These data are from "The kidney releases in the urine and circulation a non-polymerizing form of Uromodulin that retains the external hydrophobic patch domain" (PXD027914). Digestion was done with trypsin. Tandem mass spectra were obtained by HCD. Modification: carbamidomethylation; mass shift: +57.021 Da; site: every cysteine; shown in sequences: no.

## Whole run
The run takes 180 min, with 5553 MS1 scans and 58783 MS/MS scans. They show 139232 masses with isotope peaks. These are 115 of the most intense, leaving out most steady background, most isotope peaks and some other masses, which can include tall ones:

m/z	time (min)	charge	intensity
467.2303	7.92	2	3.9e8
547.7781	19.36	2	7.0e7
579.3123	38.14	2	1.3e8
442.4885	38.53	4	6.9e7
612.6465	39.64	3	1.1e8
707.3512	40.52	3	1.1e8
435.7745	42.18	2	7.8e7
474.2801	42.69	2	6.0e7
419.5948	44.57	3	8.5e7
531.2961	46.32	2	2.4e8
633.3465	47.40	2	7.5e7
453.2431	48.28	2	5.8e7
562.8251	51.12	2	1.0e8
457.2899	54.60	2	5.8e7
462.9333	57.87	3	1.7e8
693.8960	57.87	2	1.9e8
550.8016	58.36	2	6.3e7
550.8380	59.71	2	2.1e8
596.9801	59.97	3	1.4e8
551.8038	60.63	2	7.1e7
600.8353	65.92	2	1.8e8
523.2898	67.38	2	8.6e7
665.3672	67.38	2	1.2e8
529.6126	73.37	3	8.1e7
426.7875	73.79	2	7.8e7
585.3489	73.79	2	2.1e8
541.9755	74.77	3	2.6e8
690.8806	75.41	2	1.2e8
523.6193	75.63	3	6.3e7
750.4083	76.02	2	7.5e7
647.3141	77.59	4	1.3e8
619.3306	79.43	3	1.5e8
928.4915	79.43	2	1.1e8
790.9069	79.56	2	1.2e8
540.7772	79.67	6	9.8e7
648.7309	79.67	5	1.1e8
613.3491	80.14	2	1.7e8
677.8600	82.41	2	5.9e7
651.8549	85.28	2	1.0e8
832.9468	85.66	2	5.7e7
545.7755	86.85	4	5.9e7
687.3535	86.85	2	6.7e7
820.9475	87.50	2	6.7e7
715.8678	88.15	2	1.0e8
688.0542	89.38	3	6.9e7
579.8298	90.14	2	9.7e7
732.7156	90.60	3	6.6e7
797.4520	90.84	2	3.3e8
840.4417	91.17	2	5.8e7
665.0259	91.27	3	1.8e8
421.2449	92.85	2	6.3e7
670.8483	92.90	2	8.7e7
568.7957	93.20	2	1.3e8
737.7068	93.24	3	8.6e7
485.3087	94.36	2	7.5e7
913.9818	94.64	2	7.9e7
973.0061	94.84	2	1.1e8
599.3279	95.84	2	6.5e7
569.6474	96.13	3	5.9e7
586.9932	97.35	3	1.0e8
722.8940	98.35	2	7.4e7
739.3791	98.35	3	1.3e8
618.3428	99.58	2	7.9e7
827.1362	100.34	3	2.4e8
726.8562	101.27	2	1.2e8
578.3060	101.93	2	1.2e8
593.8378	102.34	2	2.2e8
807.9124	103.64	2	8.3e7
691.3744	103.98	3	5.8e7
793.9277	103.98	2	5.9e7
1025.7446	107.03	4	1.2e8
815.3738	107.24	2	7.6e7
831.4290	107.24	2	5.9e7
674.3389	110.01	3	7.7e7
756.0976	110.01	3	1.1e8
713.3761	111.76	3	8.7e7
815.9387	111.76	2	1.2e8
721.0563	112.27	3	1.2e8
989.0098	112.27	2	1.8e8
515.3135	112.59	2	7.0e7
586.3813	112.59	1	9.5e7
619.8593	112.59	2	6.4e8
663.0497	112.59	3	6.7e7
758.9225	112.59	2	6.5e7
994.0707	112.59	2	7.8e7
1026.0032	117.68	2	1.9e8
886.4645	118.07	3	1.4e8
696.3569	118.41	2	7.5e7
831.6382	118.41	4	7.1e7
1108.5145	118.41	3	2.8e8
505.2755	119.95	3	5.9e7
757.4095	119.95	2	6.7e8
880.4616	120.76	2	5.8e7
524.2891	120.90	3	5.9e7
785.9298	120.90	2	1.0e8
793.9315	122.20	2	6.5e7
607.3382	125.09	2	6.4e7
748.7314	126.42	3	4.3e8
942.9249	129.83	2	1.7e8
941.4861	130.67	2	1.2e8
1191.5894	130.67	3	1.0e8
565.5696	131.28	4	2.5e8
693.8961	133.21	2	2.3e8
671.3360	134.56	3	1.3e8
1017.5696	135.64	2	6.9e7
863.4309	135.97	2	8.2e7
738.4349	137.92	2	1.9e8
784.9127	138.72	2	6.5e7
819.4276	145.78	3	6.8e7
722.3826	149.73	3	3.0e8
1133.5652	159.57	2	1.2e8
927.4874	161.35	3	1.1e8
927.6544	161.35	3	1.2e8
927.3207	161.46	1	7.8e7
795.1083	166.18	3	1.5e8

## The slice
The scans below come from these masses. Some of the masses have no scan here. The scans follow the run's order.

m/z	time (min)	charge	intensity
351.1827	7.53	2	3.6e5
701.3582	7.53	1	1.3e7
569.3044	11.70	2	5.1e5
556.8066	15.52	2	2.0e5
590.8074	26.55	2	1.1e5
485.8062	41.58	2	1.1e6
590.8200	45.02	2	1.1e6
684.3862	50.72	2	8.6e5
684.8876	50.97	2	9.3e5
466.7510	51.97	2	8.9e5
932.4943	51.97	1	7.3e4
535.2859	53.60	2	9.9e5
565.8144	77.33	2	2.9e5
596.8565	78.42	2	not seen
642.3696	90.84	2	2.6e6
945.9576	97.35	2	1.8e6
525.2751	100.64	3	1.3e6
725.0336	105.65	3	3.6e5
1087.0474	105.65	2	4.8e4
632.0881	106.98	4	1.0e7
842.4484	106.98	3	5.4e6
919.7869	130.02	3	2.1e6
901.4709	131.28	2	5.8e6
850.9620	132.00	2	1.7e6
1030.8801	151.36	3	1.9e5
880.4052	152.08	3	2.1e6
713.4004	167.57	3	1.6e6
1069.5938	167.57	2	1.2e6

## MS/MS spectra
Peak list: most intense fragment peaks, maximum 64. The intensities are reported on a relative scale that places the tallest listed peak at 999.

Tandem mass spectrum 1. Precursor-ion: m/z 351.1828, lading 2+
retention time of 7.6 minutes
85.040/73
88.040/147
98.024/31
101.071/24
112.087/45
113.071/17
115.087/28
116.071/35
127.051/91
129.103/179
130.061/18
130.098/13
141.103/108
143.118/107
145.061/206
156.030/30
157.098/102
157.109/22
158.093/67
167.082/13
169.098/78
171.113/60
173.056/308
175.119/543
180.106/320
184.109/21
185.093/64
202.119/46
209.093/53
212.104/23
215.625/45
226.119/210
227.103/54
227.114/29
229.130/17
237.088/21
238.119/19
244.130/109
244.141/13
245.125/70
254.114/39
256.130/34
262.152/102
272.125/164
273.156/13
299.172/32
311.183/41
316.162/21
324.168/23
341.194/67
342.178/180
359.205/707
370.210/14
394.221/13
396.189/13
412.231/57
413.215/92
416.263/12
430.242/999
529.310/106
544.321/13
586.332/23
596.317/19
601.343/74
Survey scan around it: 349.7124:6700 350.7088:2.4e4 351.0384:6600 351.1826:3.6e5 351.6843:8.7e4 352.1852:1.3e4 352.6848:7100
Assignment: DGVAPSR
Confidence in the match: confident
Fragment matches:
a1 88.040
R-NH3 immonium 112.087
int(GV-CO) 129.103
int(AP-CO) 141.103
int(VA-CO) 143.118
a2 145.061
int(GV) 157.098
y1-H2O 157.109
y1-NH3 158.093
int(PS-H2O) 167.082
int(AP) 169.098
int(VA) 171.113
b2 173.056
y1 175.119
int(PS) 185.093
y4 2+ 215.625
int(APS-H2O) 238.119
a3 244.130
y2-H2O 244.141
y2-NH3 245.125
b3-H2O 254.114
int(APS) 256.130
y2 262.152
b3 272.125
y3-H2O 341.194
p-H2O 2+ 342.178
y3 359.205
y4-H2O 412.231
y4-NH3 413.215
y4 430.242
y5 529.310
y6 586.332

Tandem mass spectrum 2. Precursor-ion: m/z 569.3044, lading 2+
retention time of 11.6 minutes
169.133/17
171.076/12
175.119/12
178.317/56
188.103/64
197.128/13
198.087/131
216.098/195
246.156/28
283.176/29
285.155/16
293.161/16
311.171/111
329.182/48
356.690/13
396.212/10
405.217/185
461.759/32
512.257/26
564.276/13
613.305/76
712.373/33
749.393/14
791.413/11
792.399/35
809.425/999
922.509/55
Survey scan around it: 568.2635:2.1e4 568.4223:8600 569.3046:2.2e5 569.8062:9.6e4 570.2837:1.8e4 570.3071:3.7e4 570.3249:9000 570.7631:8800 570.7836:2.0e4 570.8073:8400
Assignment: NTIPVTHEAR
Confidence in the match: confident
Fragment matches:
int(PV-CO) 169.133
y1 175.119
a2 188.103
int(PV) 197.128
b2-H2O 198.087
b2 216.098
y2 246.156
b3-H2O 311.171
b3 329.182
y6 2+ 356.690
y7-H2O 2+ 396.212
y7 2+ 405.217
y8 2+ 461.759
y4 512.257
int(PVTHE) 564.276
y5 613.305
y6 712.373
y7-H2O 791.413
y7-NH3 792.399
y7 809.425
y8 922.509

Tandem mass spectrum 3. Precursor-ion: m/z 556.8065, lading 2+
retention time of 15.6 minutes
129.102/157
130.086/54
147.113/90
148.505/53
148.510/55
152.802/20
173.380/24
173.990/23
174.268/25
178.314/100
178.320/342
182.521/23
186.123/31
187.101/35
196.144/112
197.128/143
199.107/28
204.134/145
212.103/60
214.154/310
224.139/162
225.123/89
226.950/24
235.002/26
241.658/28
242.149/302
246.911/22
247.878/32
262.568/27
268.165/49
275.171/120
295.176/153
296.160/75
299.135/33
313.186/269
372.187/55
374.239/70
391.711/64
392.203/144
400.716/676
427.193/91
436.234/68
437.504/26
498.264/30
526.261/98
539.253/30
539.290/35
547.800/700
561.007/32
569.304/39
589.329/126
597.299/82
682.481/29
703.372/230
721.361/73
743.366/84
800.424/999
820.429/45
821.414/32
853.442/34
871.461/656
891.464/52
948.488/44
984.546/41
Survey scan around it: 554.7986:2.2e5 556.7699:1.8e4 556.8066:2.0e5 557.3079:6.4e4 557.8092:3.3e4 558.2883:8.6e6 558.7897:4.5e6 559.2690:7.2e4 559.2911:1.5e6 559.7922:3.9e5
Assignment: QLAPNSQVAGK
Confidence in the match: confident
Fragment matches:
y1-H2O 129.102
y1-NH3 130.086
y1 147.113
y2-H2O 186.123
y2 204.134
int(PN) 212.103
a2 214.154
b2-H2O 224.139
b2-NH3 225.123
b2 242.149
y3 275.171
b3-H2O 295.176
b3-NH3 296.160
int(PNS) 299.135
b3 313.186
y4 374.239
y8-H2O 2+ 391.711
y8-NH3 2+ 392.203
y8 2+ 400.716
int(PNSQ) 427.193
y9 2+ 436.234
int(PNSQV) 526.261
p-H2O 2+ 547.800
y6 589.329
int(PNSQVA) 597.299
y7 703.372
b7-H2O 721.361
y8 800.424
b8-H2O 820.429
b8-NH3 821.414
y9 871.461
b9-H2O 891.464
b10-H2O 948.488
y10 984.546

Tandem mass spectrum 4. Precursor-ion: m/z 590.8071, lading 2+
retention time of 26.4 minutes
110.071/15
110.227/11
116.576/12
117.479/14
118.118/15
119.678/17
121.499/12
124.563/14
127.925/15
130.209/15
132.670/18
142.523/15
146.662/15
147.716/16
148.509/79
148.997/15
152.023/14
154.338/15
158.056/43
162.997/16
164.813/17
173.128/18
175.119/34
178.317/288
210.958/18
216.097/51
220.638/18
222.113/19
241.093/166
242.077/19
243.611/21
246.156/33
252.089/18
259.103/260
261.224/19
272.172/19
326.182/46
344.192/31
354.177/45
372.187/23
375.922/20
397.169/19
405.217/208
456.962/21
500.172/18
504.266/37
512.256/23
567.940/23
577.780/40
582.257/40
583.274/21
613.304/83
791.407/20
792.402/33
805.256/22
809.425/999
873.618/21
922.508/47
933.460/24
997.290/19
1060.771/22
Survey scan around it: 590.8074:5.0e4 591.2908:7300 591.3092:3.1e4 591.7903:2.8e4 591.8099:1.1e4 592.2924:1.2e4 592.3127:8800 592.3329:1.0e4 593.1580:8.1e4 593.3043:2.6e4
Compared with scan 2, the neutral mass is about 43.01 Da heavier. The peaks in common include scan 2's y1, y2, y4, y5, y7, y7 2+ and y8. Shifted by that mass: that scan's b2 to 259.103, b3 to 372.187.
Assignment: [+43.0058]-NTIPVTHEAR
Confidence in the match: fairly confident
Fragment matches:
H immonium 110.071
b1 158.056
y1 175.119
b2-H2O 241.093
b2-NH3 242.077
y2 246.156
b2 259.103
a3 344.192
b3-H2O 354.177
b3 372.187
y7 2+ 405.217
y4 512.256
y5 613.304
y7-NH3 792.402
y7 809.425
y8 922.508

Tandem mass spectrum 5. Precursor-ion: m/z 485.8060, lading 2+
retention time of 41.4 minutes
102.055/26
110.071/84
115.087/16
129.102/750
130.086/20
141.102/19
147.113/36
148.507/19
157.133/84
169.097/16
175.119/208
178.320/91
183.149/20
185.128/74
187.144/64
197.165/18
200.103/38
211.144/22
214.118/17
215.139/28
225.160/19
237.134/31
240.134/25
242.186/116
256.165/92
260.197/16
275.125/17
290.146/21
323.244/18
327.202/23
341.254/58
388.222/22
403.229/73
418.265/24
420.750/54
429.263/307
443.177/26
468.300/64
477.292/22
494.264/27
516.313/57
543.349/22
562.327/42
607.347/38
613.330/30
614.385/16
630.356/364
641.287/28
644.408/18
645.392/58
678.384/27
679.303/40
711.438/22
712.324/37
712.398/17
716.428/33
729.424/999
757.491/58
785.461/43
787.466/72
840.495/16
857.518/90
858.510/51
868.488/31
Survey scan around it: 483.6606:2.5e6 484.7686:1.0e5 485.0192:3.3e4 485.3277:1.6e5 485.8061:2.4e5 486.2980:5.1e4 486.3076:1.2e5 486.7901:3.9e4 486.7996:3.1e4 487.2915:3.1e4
Assignment: IKVNILDR
Confidence in the match: confident
Fragment matches:
y1 175.119
int(VN) 214.118
b2-NH3 225.160
b2 242.186
y2 290.146
b3-H2O 323.244
int(VNI) 327.202
b3 341.254
y3 403.229
y7-NH3 2+ 420.750
y7 2+ 429.263
p-NH3 2+ 477.292
y4 516.313
y5-NH3 613.330
y5 630.356
y6-NH3 712.398
y6 729.424
y7-NH3 840.495
y7 857.518

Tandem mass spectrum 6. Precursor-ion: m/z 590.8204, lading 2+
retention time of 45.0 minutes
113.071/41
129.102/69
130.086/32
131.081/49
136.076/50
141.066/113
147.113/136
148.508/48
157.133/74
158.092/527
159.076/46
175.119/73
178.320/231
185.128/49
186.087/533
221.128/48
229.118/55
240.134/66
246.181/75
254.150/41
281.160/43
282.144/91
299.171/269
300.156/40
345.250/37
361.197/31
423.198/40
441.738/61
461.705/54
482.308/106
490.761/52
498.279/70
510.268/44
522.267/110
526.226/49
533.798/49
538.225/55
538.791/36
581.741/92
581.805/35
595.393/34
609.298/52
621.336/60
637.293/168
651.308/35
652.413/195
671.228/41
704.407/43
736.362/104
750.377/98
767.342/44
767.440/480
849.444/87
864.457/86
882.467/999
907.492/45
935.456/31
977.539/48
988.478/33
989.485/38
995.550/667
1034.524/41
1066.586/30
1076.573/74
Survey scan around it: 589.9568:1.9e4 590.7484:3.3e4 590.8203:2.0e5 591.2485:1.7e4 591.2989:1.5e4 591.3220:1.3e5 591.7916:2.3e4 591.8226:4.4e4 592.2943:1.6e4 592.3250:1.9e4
Assignment: DALDNGLHVVK
Confidence in the match: leaning
Also possible: DALNDGLHVVK, doubtful
Fragment matches (best match):
y1-H2O 129.102
y1-NH3 130.086
y1 147.113
a2 159.076
y2 246.181
b3-H2O 282.144
b3 300.156
y3 345.250
y4 482.308
y5 595.393
y6 652.413
y8-NH3 864.457
b9 935.456
y9-NH3 977.539
b10 1034.524

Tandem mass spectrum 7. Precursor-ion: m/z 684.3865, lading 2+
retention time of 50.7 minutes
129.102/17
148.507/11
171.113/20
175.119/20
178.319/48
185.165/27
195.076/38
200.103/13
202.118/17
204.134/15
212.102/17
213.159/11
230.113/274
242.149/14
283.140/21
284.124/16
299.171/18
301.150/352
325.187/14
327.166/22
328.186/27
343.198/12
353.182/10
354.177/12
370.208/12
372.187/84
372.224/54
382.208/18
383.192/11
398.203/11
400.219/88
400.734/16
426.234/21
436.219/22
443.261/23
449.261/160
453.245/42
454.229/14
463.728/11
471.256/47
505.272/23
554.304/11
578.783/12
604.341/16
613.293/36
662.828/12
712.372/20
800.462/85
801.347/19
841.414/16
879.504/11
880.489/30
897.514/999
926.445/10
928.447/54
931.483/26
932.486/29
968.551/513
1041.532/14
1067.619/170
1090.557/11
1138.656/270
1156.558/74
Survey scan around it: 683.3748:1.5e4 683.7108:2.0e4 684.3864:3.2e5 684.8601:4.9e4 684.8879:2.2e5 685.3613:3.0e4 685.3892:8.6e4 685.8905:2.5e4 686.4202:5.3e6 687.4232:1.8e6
Assignment: TQAVAPPVVSGSVR
Confidence in the match: confident
Fragment matches:
int(AV) 171.113
y1 175.119
int(QA) 200.103
a2 202.118
b2-H2O 212.102
b2 230.113
int(AVA) 242.149
b3-H2O 283.140
b3-NH3 284.124
int(QAV) 299.171
b3 301.150
int(VVSG) 343.198
int(QAVA) 370.208
a4 372.224
b4-H2O 382.208
b4-NH3 383.192
b4 400.219
y8 2+ 400.734
a5 443.261
y9 2+ 449.261
b5-H2O 453.245
b5-NH3 454.229
b5 471.256
y5 505.272
y6 604.341
y8 800.462
y9-H2O 879.504
y9-NH3 880.489
y9 897.514
y10 968.551
y11 1067.619
y12 1138.656

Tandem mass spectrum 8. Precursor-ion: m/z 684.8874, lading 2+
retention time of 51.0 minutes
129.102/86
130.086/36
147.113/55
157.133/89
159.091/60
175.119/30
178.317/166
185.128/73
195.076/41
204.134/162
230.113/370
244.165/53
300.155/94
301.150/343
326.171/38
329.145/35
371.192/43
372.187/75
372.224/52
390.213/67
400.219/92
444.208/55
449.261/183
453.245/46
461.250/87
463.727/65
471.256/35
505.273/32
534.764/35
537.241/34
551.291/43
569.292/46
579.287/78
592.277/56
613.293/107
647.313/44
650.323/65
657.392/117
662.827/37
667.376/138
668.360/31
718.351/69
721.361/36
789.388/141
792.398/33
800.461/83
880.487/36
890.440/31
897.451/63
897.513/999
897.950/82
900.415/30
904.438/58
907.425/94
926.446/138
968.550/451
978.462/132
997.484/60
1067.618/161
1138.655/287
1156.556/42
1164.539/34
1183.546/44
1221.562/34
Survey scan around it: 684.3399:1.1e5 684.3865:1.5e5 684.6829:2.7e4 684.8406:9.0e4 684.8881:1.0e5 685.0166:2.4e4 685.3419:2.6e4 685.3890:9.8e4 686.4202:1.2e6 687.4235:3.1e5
Assignment: TQAVAPPVVSGSVR at M+1
Confidence in the match: confident
Fragment matches:
y1 175.119
b2 230.113
b3 301.150
a4 372.224
b4 400.219
y9 2+ 449.261
b5-H2O 453.245
b5 471.256
y5 505.273
y8 800.461
y9-NH3 880.487
y9 897.513
y10 968.550
y11 1067.618
y12 1138.655

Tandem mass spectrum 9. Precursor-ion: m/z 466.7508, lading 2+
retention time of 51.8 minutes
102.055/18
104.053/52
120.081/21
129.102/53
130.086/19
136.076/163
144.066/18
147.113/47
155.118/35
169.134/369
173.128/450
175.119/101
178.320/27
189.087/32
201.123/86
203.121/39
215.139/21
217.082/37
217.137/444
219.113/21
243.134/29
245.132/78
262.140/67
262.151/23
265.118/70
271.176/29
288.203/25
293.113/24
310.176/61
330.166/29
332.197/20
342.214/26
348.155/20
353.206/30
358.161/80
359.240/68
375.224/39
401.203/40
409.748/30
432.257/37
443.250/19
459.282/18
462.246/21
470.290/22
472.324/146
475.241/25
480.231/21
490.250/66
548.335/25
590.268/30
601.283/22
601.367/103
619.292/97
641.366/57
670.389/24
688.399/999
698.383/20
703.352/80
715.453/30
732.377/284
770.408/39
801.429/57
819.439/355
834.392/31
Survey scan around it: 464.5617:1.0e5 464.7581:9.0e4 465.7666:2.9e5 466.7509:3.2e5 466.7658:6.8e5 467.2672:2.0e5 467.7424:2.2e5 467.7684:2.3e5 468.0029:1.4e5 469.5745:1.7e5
Assignment: SIIEDIDK
Confidence in the match: fairly confident
Fragment matches:
E immonium 102.055
y1-H2O 129.102
y1-NH3 130.086
y1 147.113
a2 173.128
b2 201.123
y2 262.140
int(IED) 358.161
y3 375.224
b4 443.250
y4 490.250
y5-H2O 601.283
y5 619.292
y6 732.377
Likely co-fragmented peptide: IMSEIAIR (2+, m/z 466.77): y1 175.119, b2 245.132, y2 288.203, y3 359.240, y4 472.324, y5 601.367, y6 688.399, y7 819.439

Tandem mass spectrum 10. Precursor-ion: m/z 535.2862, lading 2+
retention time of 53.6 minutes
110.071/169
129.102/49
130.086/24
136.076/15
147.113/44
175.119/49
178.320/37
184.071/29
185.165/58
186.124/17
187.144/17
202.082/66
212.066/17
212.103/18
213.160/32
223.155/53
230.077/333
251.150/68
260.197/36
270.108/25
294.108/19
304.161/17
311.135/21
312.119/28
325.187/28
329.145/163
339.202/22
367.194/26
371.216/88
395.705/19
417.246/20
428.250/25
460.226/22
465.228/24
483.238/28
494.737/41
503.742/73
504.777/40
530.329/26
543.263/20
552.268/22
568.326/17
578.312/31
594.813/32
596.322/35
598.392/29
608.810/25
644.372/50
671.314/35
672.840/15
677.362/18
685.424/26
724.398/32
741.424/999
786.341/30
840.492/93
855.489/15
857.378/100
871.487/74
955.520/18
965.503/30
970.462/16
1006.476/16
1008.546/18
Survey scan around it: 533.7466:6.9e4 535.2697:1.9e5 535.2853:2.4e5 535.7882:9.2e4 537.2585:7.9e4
Assignment: NDVPDLIQR
Confidence in the match: fairly confident
Fragment matches:
y1 175.119
a2 202.082
b2-H2O 212.066
b2 230.077
b3-H2O 311.135
b3-NH3 312.119
b3 329.145
y6 2+ 371.216
y5 644.372
y6-NH3 724.398
y6 741.424
y7 840.492
y8 955.520
Likely co-fragmented peptide: VLADGEFYR (2+, m/z 535.27): b2 213.160, y5 671.314, y6 786.341, y7 857.378, y8 970.462

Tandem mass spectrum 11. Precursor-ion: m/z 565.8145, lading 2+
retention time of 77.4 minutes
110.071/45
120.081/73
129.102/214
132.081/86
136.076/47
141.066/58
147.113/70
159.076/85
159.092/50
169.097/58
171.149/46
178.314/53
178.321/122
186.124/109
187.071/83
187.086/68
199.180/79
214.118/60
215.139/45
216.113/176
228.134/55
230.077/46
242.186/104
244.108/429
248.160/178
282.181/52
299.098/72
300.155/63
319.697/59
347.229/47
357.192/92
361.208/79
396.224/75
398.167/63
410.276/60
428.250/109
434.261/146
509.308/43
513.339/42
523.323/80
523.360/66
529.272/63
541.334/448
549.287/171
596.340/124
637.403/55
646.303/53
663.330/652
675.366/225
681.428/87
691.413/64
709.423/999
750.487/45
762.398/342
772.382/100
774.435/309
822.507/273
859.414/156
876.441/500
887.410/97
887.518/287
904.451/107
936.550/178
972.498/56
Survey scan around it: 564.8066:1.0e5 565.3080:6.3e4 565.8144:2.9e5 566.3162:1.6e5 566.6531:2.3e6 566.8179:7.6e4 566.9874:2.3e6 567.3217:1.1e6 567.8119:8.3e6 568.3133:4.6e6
Assignment: GWLVNTVVDK
Confidence in the match: confident
Fragment matches:
y1-H2O 129.102
y1 147.113
W immonium 159.092
a2 216.113
b2 244.108
b3 357.192
y3 361.208
y6 675.366
y7 774.435
y8 887.518
Likely co-fragmented peptide: GELKIPAINVNDSVTK (3+, m/z 566.65): b2 187.071, y2 248.160, b3 300.155, y3 347.229, b4 428.250, y4 434.261, b5 541.334, y5 549.287, y6 663.330, b7 709.423, y7 762.398, b8 822.507, y8 876.441, b9 936.550

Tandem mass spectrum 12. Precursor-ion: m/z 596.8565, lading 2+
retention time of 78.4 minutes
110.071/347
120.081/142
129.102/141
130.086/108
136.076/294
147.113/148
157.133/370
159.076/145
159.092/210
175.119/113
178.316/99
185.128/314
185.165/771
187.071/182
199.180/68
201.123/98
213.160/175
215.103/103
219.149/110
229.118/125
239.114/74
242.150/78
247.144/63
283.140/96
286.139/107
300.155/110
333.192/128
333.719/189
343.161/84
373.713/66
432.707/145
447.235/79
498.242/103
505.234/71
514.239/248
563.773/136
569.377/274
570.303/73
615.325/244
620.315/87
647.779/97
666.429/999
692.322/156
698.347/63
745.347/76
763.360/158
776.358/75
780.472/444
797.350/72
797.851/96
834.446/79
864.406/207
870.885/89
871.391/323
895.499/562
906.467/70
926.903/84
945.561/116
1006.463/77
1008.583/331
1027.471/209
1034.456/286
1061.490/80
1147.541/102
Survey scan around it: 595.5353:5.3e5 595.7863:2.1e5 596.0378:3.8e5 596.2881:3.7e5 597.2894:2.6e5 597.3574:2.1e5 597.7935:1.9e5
Assignment: AIIDNPPAIIR
Confidence in the match: confident
Fragment matches:
a2 157.133
y1 175.119
b2 185.128
y6 2+ 333.719
int(IDN) 343.161
y5 569.377
y6 666.429
y7 780.472
y8 895.499
y9 1008.583
Likely co-fragmented peptide: GVYHLADDYIIVYTAGHGHER (4+, m/z 597.30): y4 498.242, b5 570.303, y6 692.322, y7 763.360, y8 864.406, b8 871.391, y9 1027.471, b9 1034.456, b10 1147.541

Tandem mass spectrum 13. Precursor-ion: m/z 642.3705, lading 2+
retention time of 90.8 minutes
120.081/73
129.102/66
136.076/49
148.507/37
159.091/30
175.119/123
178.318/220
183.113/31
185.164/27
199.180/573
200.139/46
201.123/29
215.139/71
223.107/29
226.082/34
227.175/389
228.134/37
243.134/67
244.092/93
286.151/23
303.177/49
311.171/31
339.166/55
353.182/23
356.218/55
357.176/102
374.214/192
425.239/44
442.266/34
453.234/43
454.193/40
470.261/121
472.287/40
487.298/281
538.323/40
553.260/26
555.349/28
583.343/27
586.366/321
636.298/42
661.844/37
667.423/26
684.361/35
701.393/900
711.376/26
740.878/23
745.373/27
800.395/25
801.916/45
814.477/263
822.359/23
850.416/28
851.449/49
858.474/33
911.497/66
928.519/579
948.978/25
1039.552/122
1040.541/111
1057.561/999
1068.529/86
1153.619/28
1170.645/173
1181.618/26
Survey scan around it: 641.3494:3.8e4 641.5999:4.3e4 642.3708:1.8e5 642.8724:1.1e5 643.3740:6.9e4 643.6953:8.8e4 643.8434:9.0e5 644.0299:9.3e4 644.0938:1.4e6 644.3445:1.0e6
Assignment: ILENIDVLAQR
Confidence in the match: confident
Fragment matches:
y1 175.119
a2 199.180
int(NI-CO) 200.139
int(LE-CO) 215.139
int(EN-H2O) 226.082
b2 227.175
int(NI) 228.134
int(LE) 243.134
int(EN) 244.092
y2-NH3 286.151
y2 303.177
int(LEN-H2O) 339.166
b3 356.218
int(LEN) 357.176
y3 374.214
a4 442.266
b4-NH3 453.234
b4 470.261
y4 487.298
a5 555.349
b5 583.343
y5 586.366
y6-NH3 684.361
y6 701.393
y7 814.477
y8-NH3 911.497
y8 928.519
y9-H2O 1039.552
y9-NH3 1040.541
y9 1057.561
y10-NH3 1153.619
y10 1170.645

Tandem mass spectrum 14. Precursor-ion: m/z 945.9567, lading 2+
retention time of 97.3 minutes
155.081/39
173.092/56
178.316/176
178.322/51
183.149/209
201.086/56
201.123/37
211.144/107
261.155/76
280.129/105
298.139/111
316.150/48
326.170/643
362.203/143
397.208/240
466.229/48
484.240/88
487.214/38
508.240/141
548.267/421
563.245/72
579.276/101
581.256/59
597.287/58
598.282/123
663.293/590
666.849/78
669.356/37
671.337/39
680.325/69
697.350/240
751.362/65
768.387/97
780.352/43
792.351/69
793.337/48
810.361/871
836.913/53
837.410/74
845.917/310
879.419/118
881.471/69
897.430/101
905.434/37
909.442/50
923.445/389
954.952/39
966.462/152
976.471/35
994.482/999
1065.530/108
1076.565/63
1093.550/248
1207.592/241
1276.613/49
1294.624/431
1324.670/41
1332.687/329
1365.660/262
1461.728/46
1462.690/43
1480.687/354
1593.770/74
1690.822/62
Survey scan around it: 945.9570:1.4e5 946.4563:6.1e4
Assignment: EAPLDASNVAIFN[+0.9840]GETNK
Confidence in the match: confident
Fragment matches:
a2 173.092
int(PL-CO) 183.149
b2 201.086
int(PL) 211.144
y2 261.155
b3-H2O 280.129
b3 298.139
int(PLD) 326.170
y3 362.203
int(APLD) 397.208
int(PLDAS) 484.240
b5-H2O 508.240
y5 548.267
b6-H2O 579.276
b6 597.287
int(PLDASN) 598.282
y6 663.293
b8-H2O 780.352
y7-H2O 792.351
y7-NH3 793.337
y7 810.361
y16-H2O 2+ 836.913
y16-NH3 2+ 837.410
y16 2+ 845.917
b9-H2O 879.419
b9 897.430
y8-H2O 905.434
y8 923.445
y9-H2O 976.471
y9 994.482
y10 1093.550
y11 1207.592
y12-H2O 1276.613
y12 1294.624
y13 1365.660
y14-H2O 1462.690
y14 1480.687
y15 1593.770
y16 1690.822

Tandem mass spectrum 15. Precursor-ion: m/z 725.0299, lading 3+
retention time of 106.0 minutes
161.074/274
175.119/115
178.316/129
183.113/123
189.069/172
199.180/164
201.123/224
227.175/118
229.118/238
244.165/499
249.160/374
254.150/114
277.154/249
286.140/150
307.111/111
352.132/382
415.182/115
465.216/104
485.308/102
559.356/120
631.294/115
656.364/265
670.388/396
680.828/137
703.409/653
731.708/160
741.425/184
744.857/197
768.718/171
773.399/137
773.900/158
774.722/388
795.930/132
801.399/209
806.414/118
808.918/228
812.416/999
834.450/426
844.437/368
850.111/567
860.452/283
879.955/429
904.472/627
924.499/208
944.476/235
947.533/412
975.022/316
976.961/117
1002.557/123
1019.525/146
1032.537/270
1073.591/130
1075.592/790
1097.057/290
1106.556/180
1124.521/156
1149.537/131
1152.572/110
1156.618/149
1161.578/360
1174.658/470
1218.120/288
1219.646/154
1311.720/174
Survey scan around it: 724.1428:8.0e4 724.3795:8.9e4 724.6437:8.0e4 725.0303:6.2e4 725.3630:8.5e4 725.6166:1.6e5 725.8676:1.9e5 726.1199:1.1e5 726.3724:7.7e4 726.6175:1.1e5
Assignment: ADVEAAAADANAKDFIDQLPK
Confidence in the match: fairly confident
Fragment matches:
y2 244.165
b3 286.140
b4 415.182
y4 485.308
y14 2+ 773.399
y14 2+ isotope 773.900
y15 2+ 808.918
y16 2+ 844.437
y17 2+ 879.955
y18 2+ 944.476
Likely co-fragmented peptide: GMYLLEEDTKEAAHHVQLMGSGTILR (4+, m/z 725.62): y1 175.119, b2 189.069, b3 352.132, b4 465.216, y5 559.356, y7 703.409, y8 834.450, y9 947.533, y10 1075.592, y11 1174.658, y12 1311.720

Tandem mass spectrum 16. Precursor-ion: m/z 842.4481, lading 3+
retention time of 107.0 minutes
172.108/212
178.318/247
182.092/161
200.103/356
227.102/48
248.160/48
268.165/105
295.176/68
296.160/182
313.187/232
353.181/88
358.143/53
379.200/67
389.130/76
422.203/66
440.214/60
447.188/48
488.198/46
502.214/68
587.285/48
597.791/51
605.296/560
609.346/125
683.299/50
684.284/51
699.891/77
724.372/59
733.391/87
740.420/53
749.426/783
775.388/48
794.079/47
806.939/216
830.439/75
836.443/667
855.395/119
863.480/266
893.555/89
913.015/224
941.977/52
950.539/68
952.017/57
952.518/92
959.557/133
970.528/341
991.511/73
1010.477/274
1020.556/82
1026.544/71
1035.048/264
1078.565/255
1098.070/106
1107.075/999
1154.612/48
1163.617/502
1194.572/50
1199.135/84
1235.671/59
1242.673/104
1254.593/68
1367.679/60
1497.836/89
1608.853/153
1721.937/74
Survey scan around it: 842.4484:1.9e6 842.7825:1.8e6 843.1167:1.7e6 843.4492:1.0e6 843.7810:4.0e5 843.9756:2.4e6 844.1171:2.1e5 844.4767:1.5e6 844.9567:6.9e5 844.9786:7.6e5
Assignment: QAIGSEDVIDVRPADLLKPEMTK
Confidence in the match: confident
Fragment matches:
a2 172.108
b2-H2O 182.092
b2 200.103
int(PE) 227.102
y2 248.160
b3-H2O 295.176
b3-NH3 296.160
b3 313.187
b4-NH3 353.181
int(PEM) 358.143
y3 379.200
int(GSED) 389.130
b5-NH3 440.214
y5-H2O 587.285
y5 605.296
b7-H2O 683.299
b7-NH3 684.284
y12 2+ 699.891
y6 733.391
y13-H2O 2+ 740.420
y13 2+ 749.426
y14 2+ 806.939
p-H2O 3+ 836.443
y15 2+ 863.480
y16 2+ 913.015
b18-H2O 2+ 952.017
b18-H2O 2+ isotope 952.518
y8 959.557
y17 2+ 970.528
b10-H2O 1010.477
y18-NH3 2+ 1026.544
y18 2+ 1035.048
y19 2+ 1078.565
y20-H2O 2+ 1098.070
y20 2+ 1107.075
y21-H2O 2+ 1154.612
y21 2+ 1163.617
y22 2+ 1199.135
y11 1242.673
y13 1497.836
Likely co-fragmented peptide: RAGPTDGEAPIEVDGLILDPISHR (3+, m/z 843.44): y5 609.346, y6 724.372, b9 855.395, y8 950.539, b12 1194.572, y11 1235.671

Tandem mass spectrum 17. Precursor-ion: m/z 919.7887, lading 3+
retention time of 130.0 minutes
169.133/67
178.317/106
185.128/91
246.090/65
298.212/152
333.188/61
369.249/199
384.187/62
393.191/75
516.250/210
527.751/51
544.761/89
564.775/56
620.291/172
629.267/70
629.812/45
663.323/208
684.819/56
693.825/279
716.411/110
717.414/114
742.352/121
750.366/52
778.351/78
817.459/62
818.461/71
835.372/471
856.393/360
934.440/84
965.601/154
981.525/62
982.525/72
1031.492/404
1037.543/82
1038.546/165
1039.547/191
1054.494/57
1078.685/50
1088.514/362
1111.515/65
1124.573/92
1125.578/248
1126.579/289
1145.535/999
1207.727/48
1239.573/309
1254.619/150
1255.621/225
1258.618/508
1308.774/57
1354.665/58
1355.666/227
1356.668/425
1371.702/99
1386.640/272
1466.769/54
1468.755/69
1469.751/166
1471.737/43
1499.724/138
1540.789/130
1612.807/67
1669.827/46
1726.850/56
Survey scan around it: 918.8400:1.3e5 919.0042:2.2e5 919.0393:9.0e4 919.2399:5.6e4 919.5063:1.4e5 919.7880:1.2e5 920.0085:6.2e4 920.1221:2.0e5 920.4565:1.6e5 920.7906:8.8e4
Assignment: DTQFHINPTGQFIIGGPVGDCGLTGR
Confidence in the match: confident
Fragment matches:
y3 333.188
int(PTGQ) 384.187
y10 2+ 516.250
b9 2+ 527.751
y11 2+ 544.761
b11 2+ 620.291
b5 629.267
y13 2+ 629.812
y6 663.323
b12-H2O 2+ 684.819
b12 2+ 693.825
b6 742.352
b13 2+ 750.366
y7 778.351
y8 835.372
b7 856.393
y9 934.440
y10 1031.492
b9 1054.494
y11 1088.514
b10 1111.515
y22-H2O 2+ 1124.573
y12 1145.535
b11 1239.573
y13 1258.618
y14-NH3 1354.665
y14 1371.702
b12 1386.640
a13 1471.737
b13 1499.724
b14 1612.807
b15 1669.827
b16 1726.850
Likely co-fragmented peptide: AIIALTESGYTPLIMSR (2+, m/z 918.50): b2 185.128, b3 298.212, b4 369.249, y3 393.191, y6 716.411, y7 817.459, y9 1037.543

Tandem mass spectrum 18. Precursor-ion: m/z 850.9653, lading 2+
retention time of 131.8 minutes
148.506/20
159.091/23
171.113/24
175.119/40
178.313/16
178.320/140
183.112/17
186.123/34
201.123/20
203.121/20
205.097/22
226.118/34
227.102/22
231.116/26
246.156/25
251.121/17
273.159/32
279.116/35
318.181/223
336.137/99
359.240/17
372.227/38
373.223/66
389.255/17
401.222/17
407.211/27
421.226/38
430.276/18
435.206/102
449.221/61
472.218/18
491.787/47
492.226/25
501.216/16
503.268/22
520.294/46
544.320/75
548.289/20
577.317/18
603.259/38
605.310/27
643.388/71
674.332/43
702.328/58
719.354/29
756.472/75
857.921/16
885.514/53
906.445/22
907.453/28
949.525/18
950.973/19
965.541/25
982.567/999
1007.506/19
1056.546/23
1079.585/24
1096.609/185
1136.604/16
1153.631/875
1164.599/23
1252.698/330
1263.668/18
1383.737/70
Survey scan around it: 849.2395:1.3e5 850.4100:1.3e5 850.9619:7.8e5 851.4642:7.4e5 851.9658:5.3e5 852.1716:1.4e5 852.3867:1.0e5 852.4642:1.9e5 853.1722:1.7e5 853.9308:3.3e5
Assignment: IGFMVGNPELVNALAR
Confidence in the match: confident
Fragment matches:
b2 171.113
y1 175.119
int(MV-CO) 203.121
int(GF) 205.097
int(PE) 227.102
int(MV) 231.116
y2 246.156
int(FM-CO) 251.121
int(FM) 279.116
b3 318.181
int(GFM) 336.137
y3 359.240
a4 421.226
y4 430.276
int(GFMV) 435.206
b4 449.221
y9 2+ 491.787
a5 520.294
y5 544.320
b5 548.289
y11 2+ 577.317
b6 605.310
y6 643.388
b7-NH3 702.328
b7 719.354
y7 756.472
y8 885.514
y9-NH3 965.541
y9 982.567
y10-NH3 1079.585
y10 1096.609
y11-NH3 1136.604
y11 1153.631
y12 1252.698
y13 1383.737

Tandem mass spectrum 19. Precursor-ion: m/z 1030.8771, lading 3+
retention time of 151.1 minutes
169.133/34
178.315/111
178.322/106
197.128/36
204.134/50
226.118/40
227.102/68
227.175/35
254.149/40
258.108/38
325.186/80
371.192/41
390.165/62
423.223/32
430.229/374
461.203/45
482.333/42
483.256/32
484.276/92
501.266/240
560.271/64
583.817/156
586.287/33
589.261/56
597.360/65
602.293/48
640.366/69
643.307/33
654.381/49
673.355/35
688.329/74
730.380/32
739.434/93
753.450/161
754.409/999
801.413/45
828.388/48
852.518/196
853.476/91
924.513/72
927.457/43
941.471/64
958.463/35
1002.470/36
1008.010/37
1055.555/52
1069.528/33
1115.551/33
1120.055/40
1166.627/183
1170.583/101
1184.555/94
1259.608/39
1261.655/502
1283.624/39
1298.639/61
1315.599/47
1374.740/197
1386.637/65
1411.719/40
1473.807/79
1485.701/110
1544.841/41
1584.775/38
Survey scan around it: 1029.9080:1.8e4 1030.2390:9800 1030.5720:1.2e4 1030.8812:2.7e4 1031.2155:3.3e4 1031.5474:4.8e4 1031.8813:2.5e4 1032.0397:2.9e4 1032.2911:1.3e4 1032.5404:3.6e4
Assignment: LIEQIGVVPEPVYGGQLQDMAVPGVAPEGK
Confidence in the match: fairly confident
Also possible: LIEQLGVVPEPVYGGQLQDMAVPGVAPEGK, doubtful
Fragment matches (best match):
int(VP-CO) 169.133
int(VP) 197.128
y2 204.134
int(PE) 227.102
b2 227.175
int(VPG) 254.149
int(EQ) 258.108
int(AVPG) 325.186
int(IEQ) 371.192
int(VPEP) 423.223
y4 430.229
y5-H2O 483.256
b4 484.276
y5 501.266
int(PEPVY) 586.287
b5 597.360
int(PVYGGQ) 602.293
int(PEPVYG) 643.307
b6 654.381
b7 753.450
y8 754.409
b8 852.518
y9 853.476
y10 924.513
y11 1055.555
y22 2+ 1120.055
y12 1170.583
y13 1298.639
y14 1411.719

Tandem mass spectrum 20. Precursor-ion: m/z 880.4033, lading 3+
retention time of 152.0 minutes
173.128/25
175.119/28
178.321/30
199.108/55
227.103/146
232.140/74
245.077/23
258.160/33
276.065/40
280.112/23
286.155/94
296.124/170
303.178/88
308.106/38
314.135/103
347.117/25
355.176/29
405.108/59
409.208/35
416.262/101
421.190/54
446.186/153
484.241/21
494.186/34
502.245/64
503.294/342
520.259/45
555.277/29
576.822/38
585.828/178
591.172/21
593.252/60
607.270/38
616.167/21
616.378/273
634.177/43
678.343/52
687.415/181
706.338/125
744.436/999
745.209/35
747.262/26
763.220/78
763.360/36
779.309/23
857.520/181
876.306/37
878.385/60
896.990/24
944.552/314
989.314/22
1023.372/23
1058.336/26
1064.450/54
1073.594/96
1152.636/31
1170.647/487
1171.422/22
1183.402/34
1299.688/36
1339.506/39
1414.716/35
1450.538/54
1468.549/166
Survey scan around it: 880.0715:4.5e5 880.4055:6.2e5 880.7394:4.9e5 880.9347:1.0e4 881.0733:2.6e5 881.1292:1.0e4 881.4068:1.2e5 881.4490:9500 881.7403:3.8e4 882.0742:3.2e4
Assignment: no confident match
Several fragments fit a peptide of similar m/z: VWCFLGDGECDEPESLGAISLAGR (3+, m/z 880.07): y1 175.119, y2 232.140, b2 286.155, y3 303.178, y4 416.262, b3 446.186, y5 503.294, b4 593.252, y6 616.378, y7 687.415, b5 706.338, y8 744.436, b6 763.360, y9 857.520, b7 878.385, y10 944.552, b9 1064.450, y11 1073.594, y12 1170.647, y13 1299.688, b11 1339.506, y14 1414.716, b12 1468.549

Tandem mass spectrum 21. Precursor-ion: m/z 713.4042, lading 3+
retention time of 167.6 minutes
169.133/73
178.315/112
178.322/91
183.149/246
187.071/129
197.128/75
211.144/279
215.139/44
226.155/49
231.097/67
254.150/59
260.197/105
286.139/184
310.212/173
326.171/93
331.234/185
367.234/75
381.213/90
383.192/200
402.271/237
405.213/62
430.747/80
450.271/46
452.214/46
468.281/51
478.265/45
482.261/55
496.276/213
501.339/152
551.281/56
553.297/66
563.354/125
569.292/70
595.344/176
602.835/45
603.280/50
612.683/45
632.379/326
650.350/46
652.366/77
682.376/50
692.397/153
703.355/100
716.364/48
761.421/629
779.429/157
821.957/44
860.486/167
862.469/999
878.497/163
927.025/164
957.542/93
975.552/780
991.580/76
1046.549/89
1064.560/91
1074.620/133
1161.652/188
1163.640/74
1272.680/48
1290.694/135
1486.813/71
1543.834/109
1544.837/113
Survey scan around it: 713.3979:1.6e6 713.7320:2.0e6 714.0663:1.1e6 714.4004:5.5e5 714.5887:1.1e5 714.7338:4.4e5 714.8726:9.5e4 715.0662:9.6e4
Assignment: ADVPIVGPVESVLTEMVAALK
Confidence in the match: fairly confident
Fragment matches:
int(VP-CO) 169.133
int(PI-CO) 183.149
b2 187.071
int(VP) 197.128
int(PI) 211.144
int(LT) 215.139
int(TE) 231.097
int(VGP) 254.150
y2 260.197
b3 286.139
int(VPI) 310.212
int(PVE) 326.171
y3 331.234
int(PIVG) 367.234
y7 2+ 381.213
b4 383.192
y4 402.271
a5 468.281
b5-H2O 478.265
b5 496.276
y5 501.339
int(PIVGPV) 563.354
b6 595.344
y6 632.379
b7 652.366
y7 761.421
y16 2+ 821.957
y8 862.469
y17 2+ 878.497
y18 2+ 927.025
y9-H2O 957.542
y9 975.552
b11-H2O 1046.549
b11 1064.560
y10 1074.620
y11 1161.652
b12 1163.640
y12-H2O 1272.680
y12 1290.694
y14 1486.813
y15 1543.834
y15 isotope 1544.837

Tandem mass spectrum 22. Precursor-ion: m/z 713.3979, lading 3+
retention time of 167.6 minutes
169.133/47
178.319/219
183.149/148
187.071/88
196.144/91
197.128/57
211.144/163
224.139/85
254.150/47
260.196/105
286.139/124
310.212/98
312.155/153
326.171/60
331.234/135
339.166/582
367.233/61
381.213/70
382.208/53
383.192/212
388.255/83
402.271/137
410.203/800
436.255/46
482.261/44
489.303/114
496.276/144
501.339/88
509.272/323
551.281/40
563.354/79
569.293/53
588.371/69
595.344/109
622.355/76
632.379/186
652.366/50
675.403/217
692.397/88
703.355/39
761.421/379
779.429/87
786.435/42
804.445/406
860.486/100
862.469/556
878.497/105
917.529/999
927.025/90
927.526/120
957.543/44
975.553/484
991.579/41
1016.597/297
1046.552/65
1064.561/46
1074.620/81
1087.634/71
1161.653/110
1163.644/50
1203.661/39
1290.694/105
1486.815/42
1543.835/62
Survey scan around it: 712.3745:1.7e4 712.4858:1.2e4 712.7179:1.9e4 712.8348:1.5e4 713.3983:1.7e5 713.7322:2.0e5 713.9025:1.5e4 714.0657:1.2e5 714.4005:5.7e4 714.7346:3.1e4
The same precursor as scan 21 and at about the same time. Recurring here: scan 21's y9, y10, y11, y12, y14, y15, y17 2+ and y18 2+.
Assignment: ADVPIVGPVESVLTEMVAALK
Confidence in the match: confident
Fragment matches:
b2 187.071
int(VGP) 254.150
y2 260.196
b3 286.139
int(VPI) 310.212
int(DVP) 312.155
int(PVE) 326.171
y3 331.234
int(PIVG) 367.233
y7 2+ 381.213
b4 383.192
y4 402.271
b5 496.276
y5 501.339
int(PIVGPV) 563.354
b6 595.344
y6 632.379
b7 652.366
y7 761.421
y8 862.469
y17 2+ 878.497
y18 2+ 927.025
y18 2+ isotope 927.526
y9-H2O 957.543
y9 975.553
b11-H2O 1046.552
b11 1064.561
y10 1074.620
y11 1161.653
y12 1290.694
y14 1486.815
y15 1543.835

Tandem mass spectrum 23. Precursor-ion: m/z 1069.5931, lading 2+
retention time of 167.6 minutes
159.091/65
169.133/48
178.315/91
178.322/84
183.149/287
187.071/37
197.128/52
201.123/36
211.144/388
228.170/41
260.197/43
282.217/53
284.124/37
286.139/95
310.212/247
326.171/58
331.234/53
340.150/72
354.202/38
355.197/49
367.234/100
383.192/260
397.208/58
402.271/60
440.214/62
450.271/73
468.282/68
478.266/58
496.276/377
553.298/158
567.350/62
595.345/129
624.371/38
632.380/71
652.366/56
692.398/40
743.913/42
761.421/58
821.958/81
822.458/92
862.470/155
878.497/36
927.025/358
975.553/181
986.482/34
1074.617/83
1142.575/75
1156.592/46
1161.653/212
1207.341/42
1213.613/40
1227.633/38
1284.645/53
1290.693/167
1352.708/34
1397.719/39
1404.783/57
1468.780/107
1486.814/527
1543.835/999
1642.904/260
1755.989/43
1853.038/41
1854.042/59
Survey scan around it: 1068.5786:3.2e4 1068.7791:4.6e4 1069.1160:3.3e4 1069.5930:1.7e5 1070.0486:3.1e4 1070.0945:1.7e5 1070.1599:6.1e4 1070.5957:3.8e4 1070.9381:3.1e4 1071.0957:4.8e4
Same neutral mass as scan 22, in a different charge state and at about the same time. Recurring here: that scan's y9, y10, y11, y12, y14, y15, y17 2+ and y18 2+.
Assignment: ADVPIVGPVESVLTEMVAALK
Confidence in the match: confident
Fragment matches:
int(VP-CO) 169.133
int(PI-CO) 183.149
b2 187.071
int(VP) 197.128
int(PI) 211.144
y2 260.197
b3 286.139
int(VPI) 310.212
int(PVE) 326.171
y3 331.234
a4 355.197
int(PIVG) 367.234
b4 383.192
y4 402.271
a5 468.282
b5-H2O 478.266
b5 496.276
a6 567.350
b6 595.345
a7 624.371
y6 632.380
b7 652.366
y14 2+ 743.913
y7 761.421
y16 2+ 821.958
y16 2+ isotope 822.458
y8 862.470
y17 2+ 878.497
y18 2+ 927.025
y9 975.553
y10 1074.617
y11 1161.653
y12 1290.693
y14 1486.814
y15 1543.835
y16 1642.904
y17 1755.989
y18 1853.038
y18 isotope 1854.042

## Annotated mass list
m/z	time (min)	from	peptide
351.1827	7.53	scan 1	DGVAPSR
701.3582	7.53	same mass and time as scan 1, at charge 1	DGVAPSR
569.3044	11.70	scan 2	NTIPVTHEAR
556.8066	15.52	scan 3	QLAPNSQVAGK
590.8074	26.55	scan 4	[+43.0058]-NTIPVTHEAR
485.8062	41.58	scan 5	IKVNILDR
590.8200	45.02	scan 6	DALDNGLHVVK (uncertain)
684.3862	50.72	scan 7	TQAVAPPVVSGSVR
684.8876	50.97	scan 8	TQAVAPPVVSGSVR at M+1
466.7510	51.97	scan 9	SIIEDIDK
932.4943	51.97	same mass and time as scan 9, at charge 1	SIIEDIDK
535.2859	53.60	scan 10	NDVPDLIQR
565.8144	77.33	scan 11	GWLVNTVVDK
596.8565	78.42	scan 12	AIIDNPPAIIR
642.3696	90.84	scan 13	ILENIDVLAQR
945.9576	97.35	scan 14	EAPLDASNVAIFN[+0.9840]GETNK
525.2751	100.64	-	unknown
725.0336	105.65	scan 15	ADVEAAAADANAKDFIDQLPK
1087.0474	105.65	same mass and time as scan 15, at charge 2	ADVEAAAADANAKDFIDQLPK
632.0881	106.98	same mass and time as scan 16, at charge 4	QAIGSEDVIDVRPADLLKPEMTK
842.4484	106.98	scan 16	QAIGSEDVIDVRPADLLKPEMTK
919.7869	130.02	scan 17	DTQFHINPTGQFIIGGPVGDCGLTGR
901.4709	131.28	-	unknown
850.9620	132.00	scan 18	IGFMVGNPELVNALAR
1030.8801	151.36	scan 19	LIEQIGVVPEPVYGGQLQDMAVPGVAPEGK
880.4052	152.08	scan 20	unknown
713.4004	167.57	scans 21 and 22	ADVPIVGPVESVLTEMVAALK
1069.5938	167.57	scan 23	ADVPIVGPVESVLTEMVAALK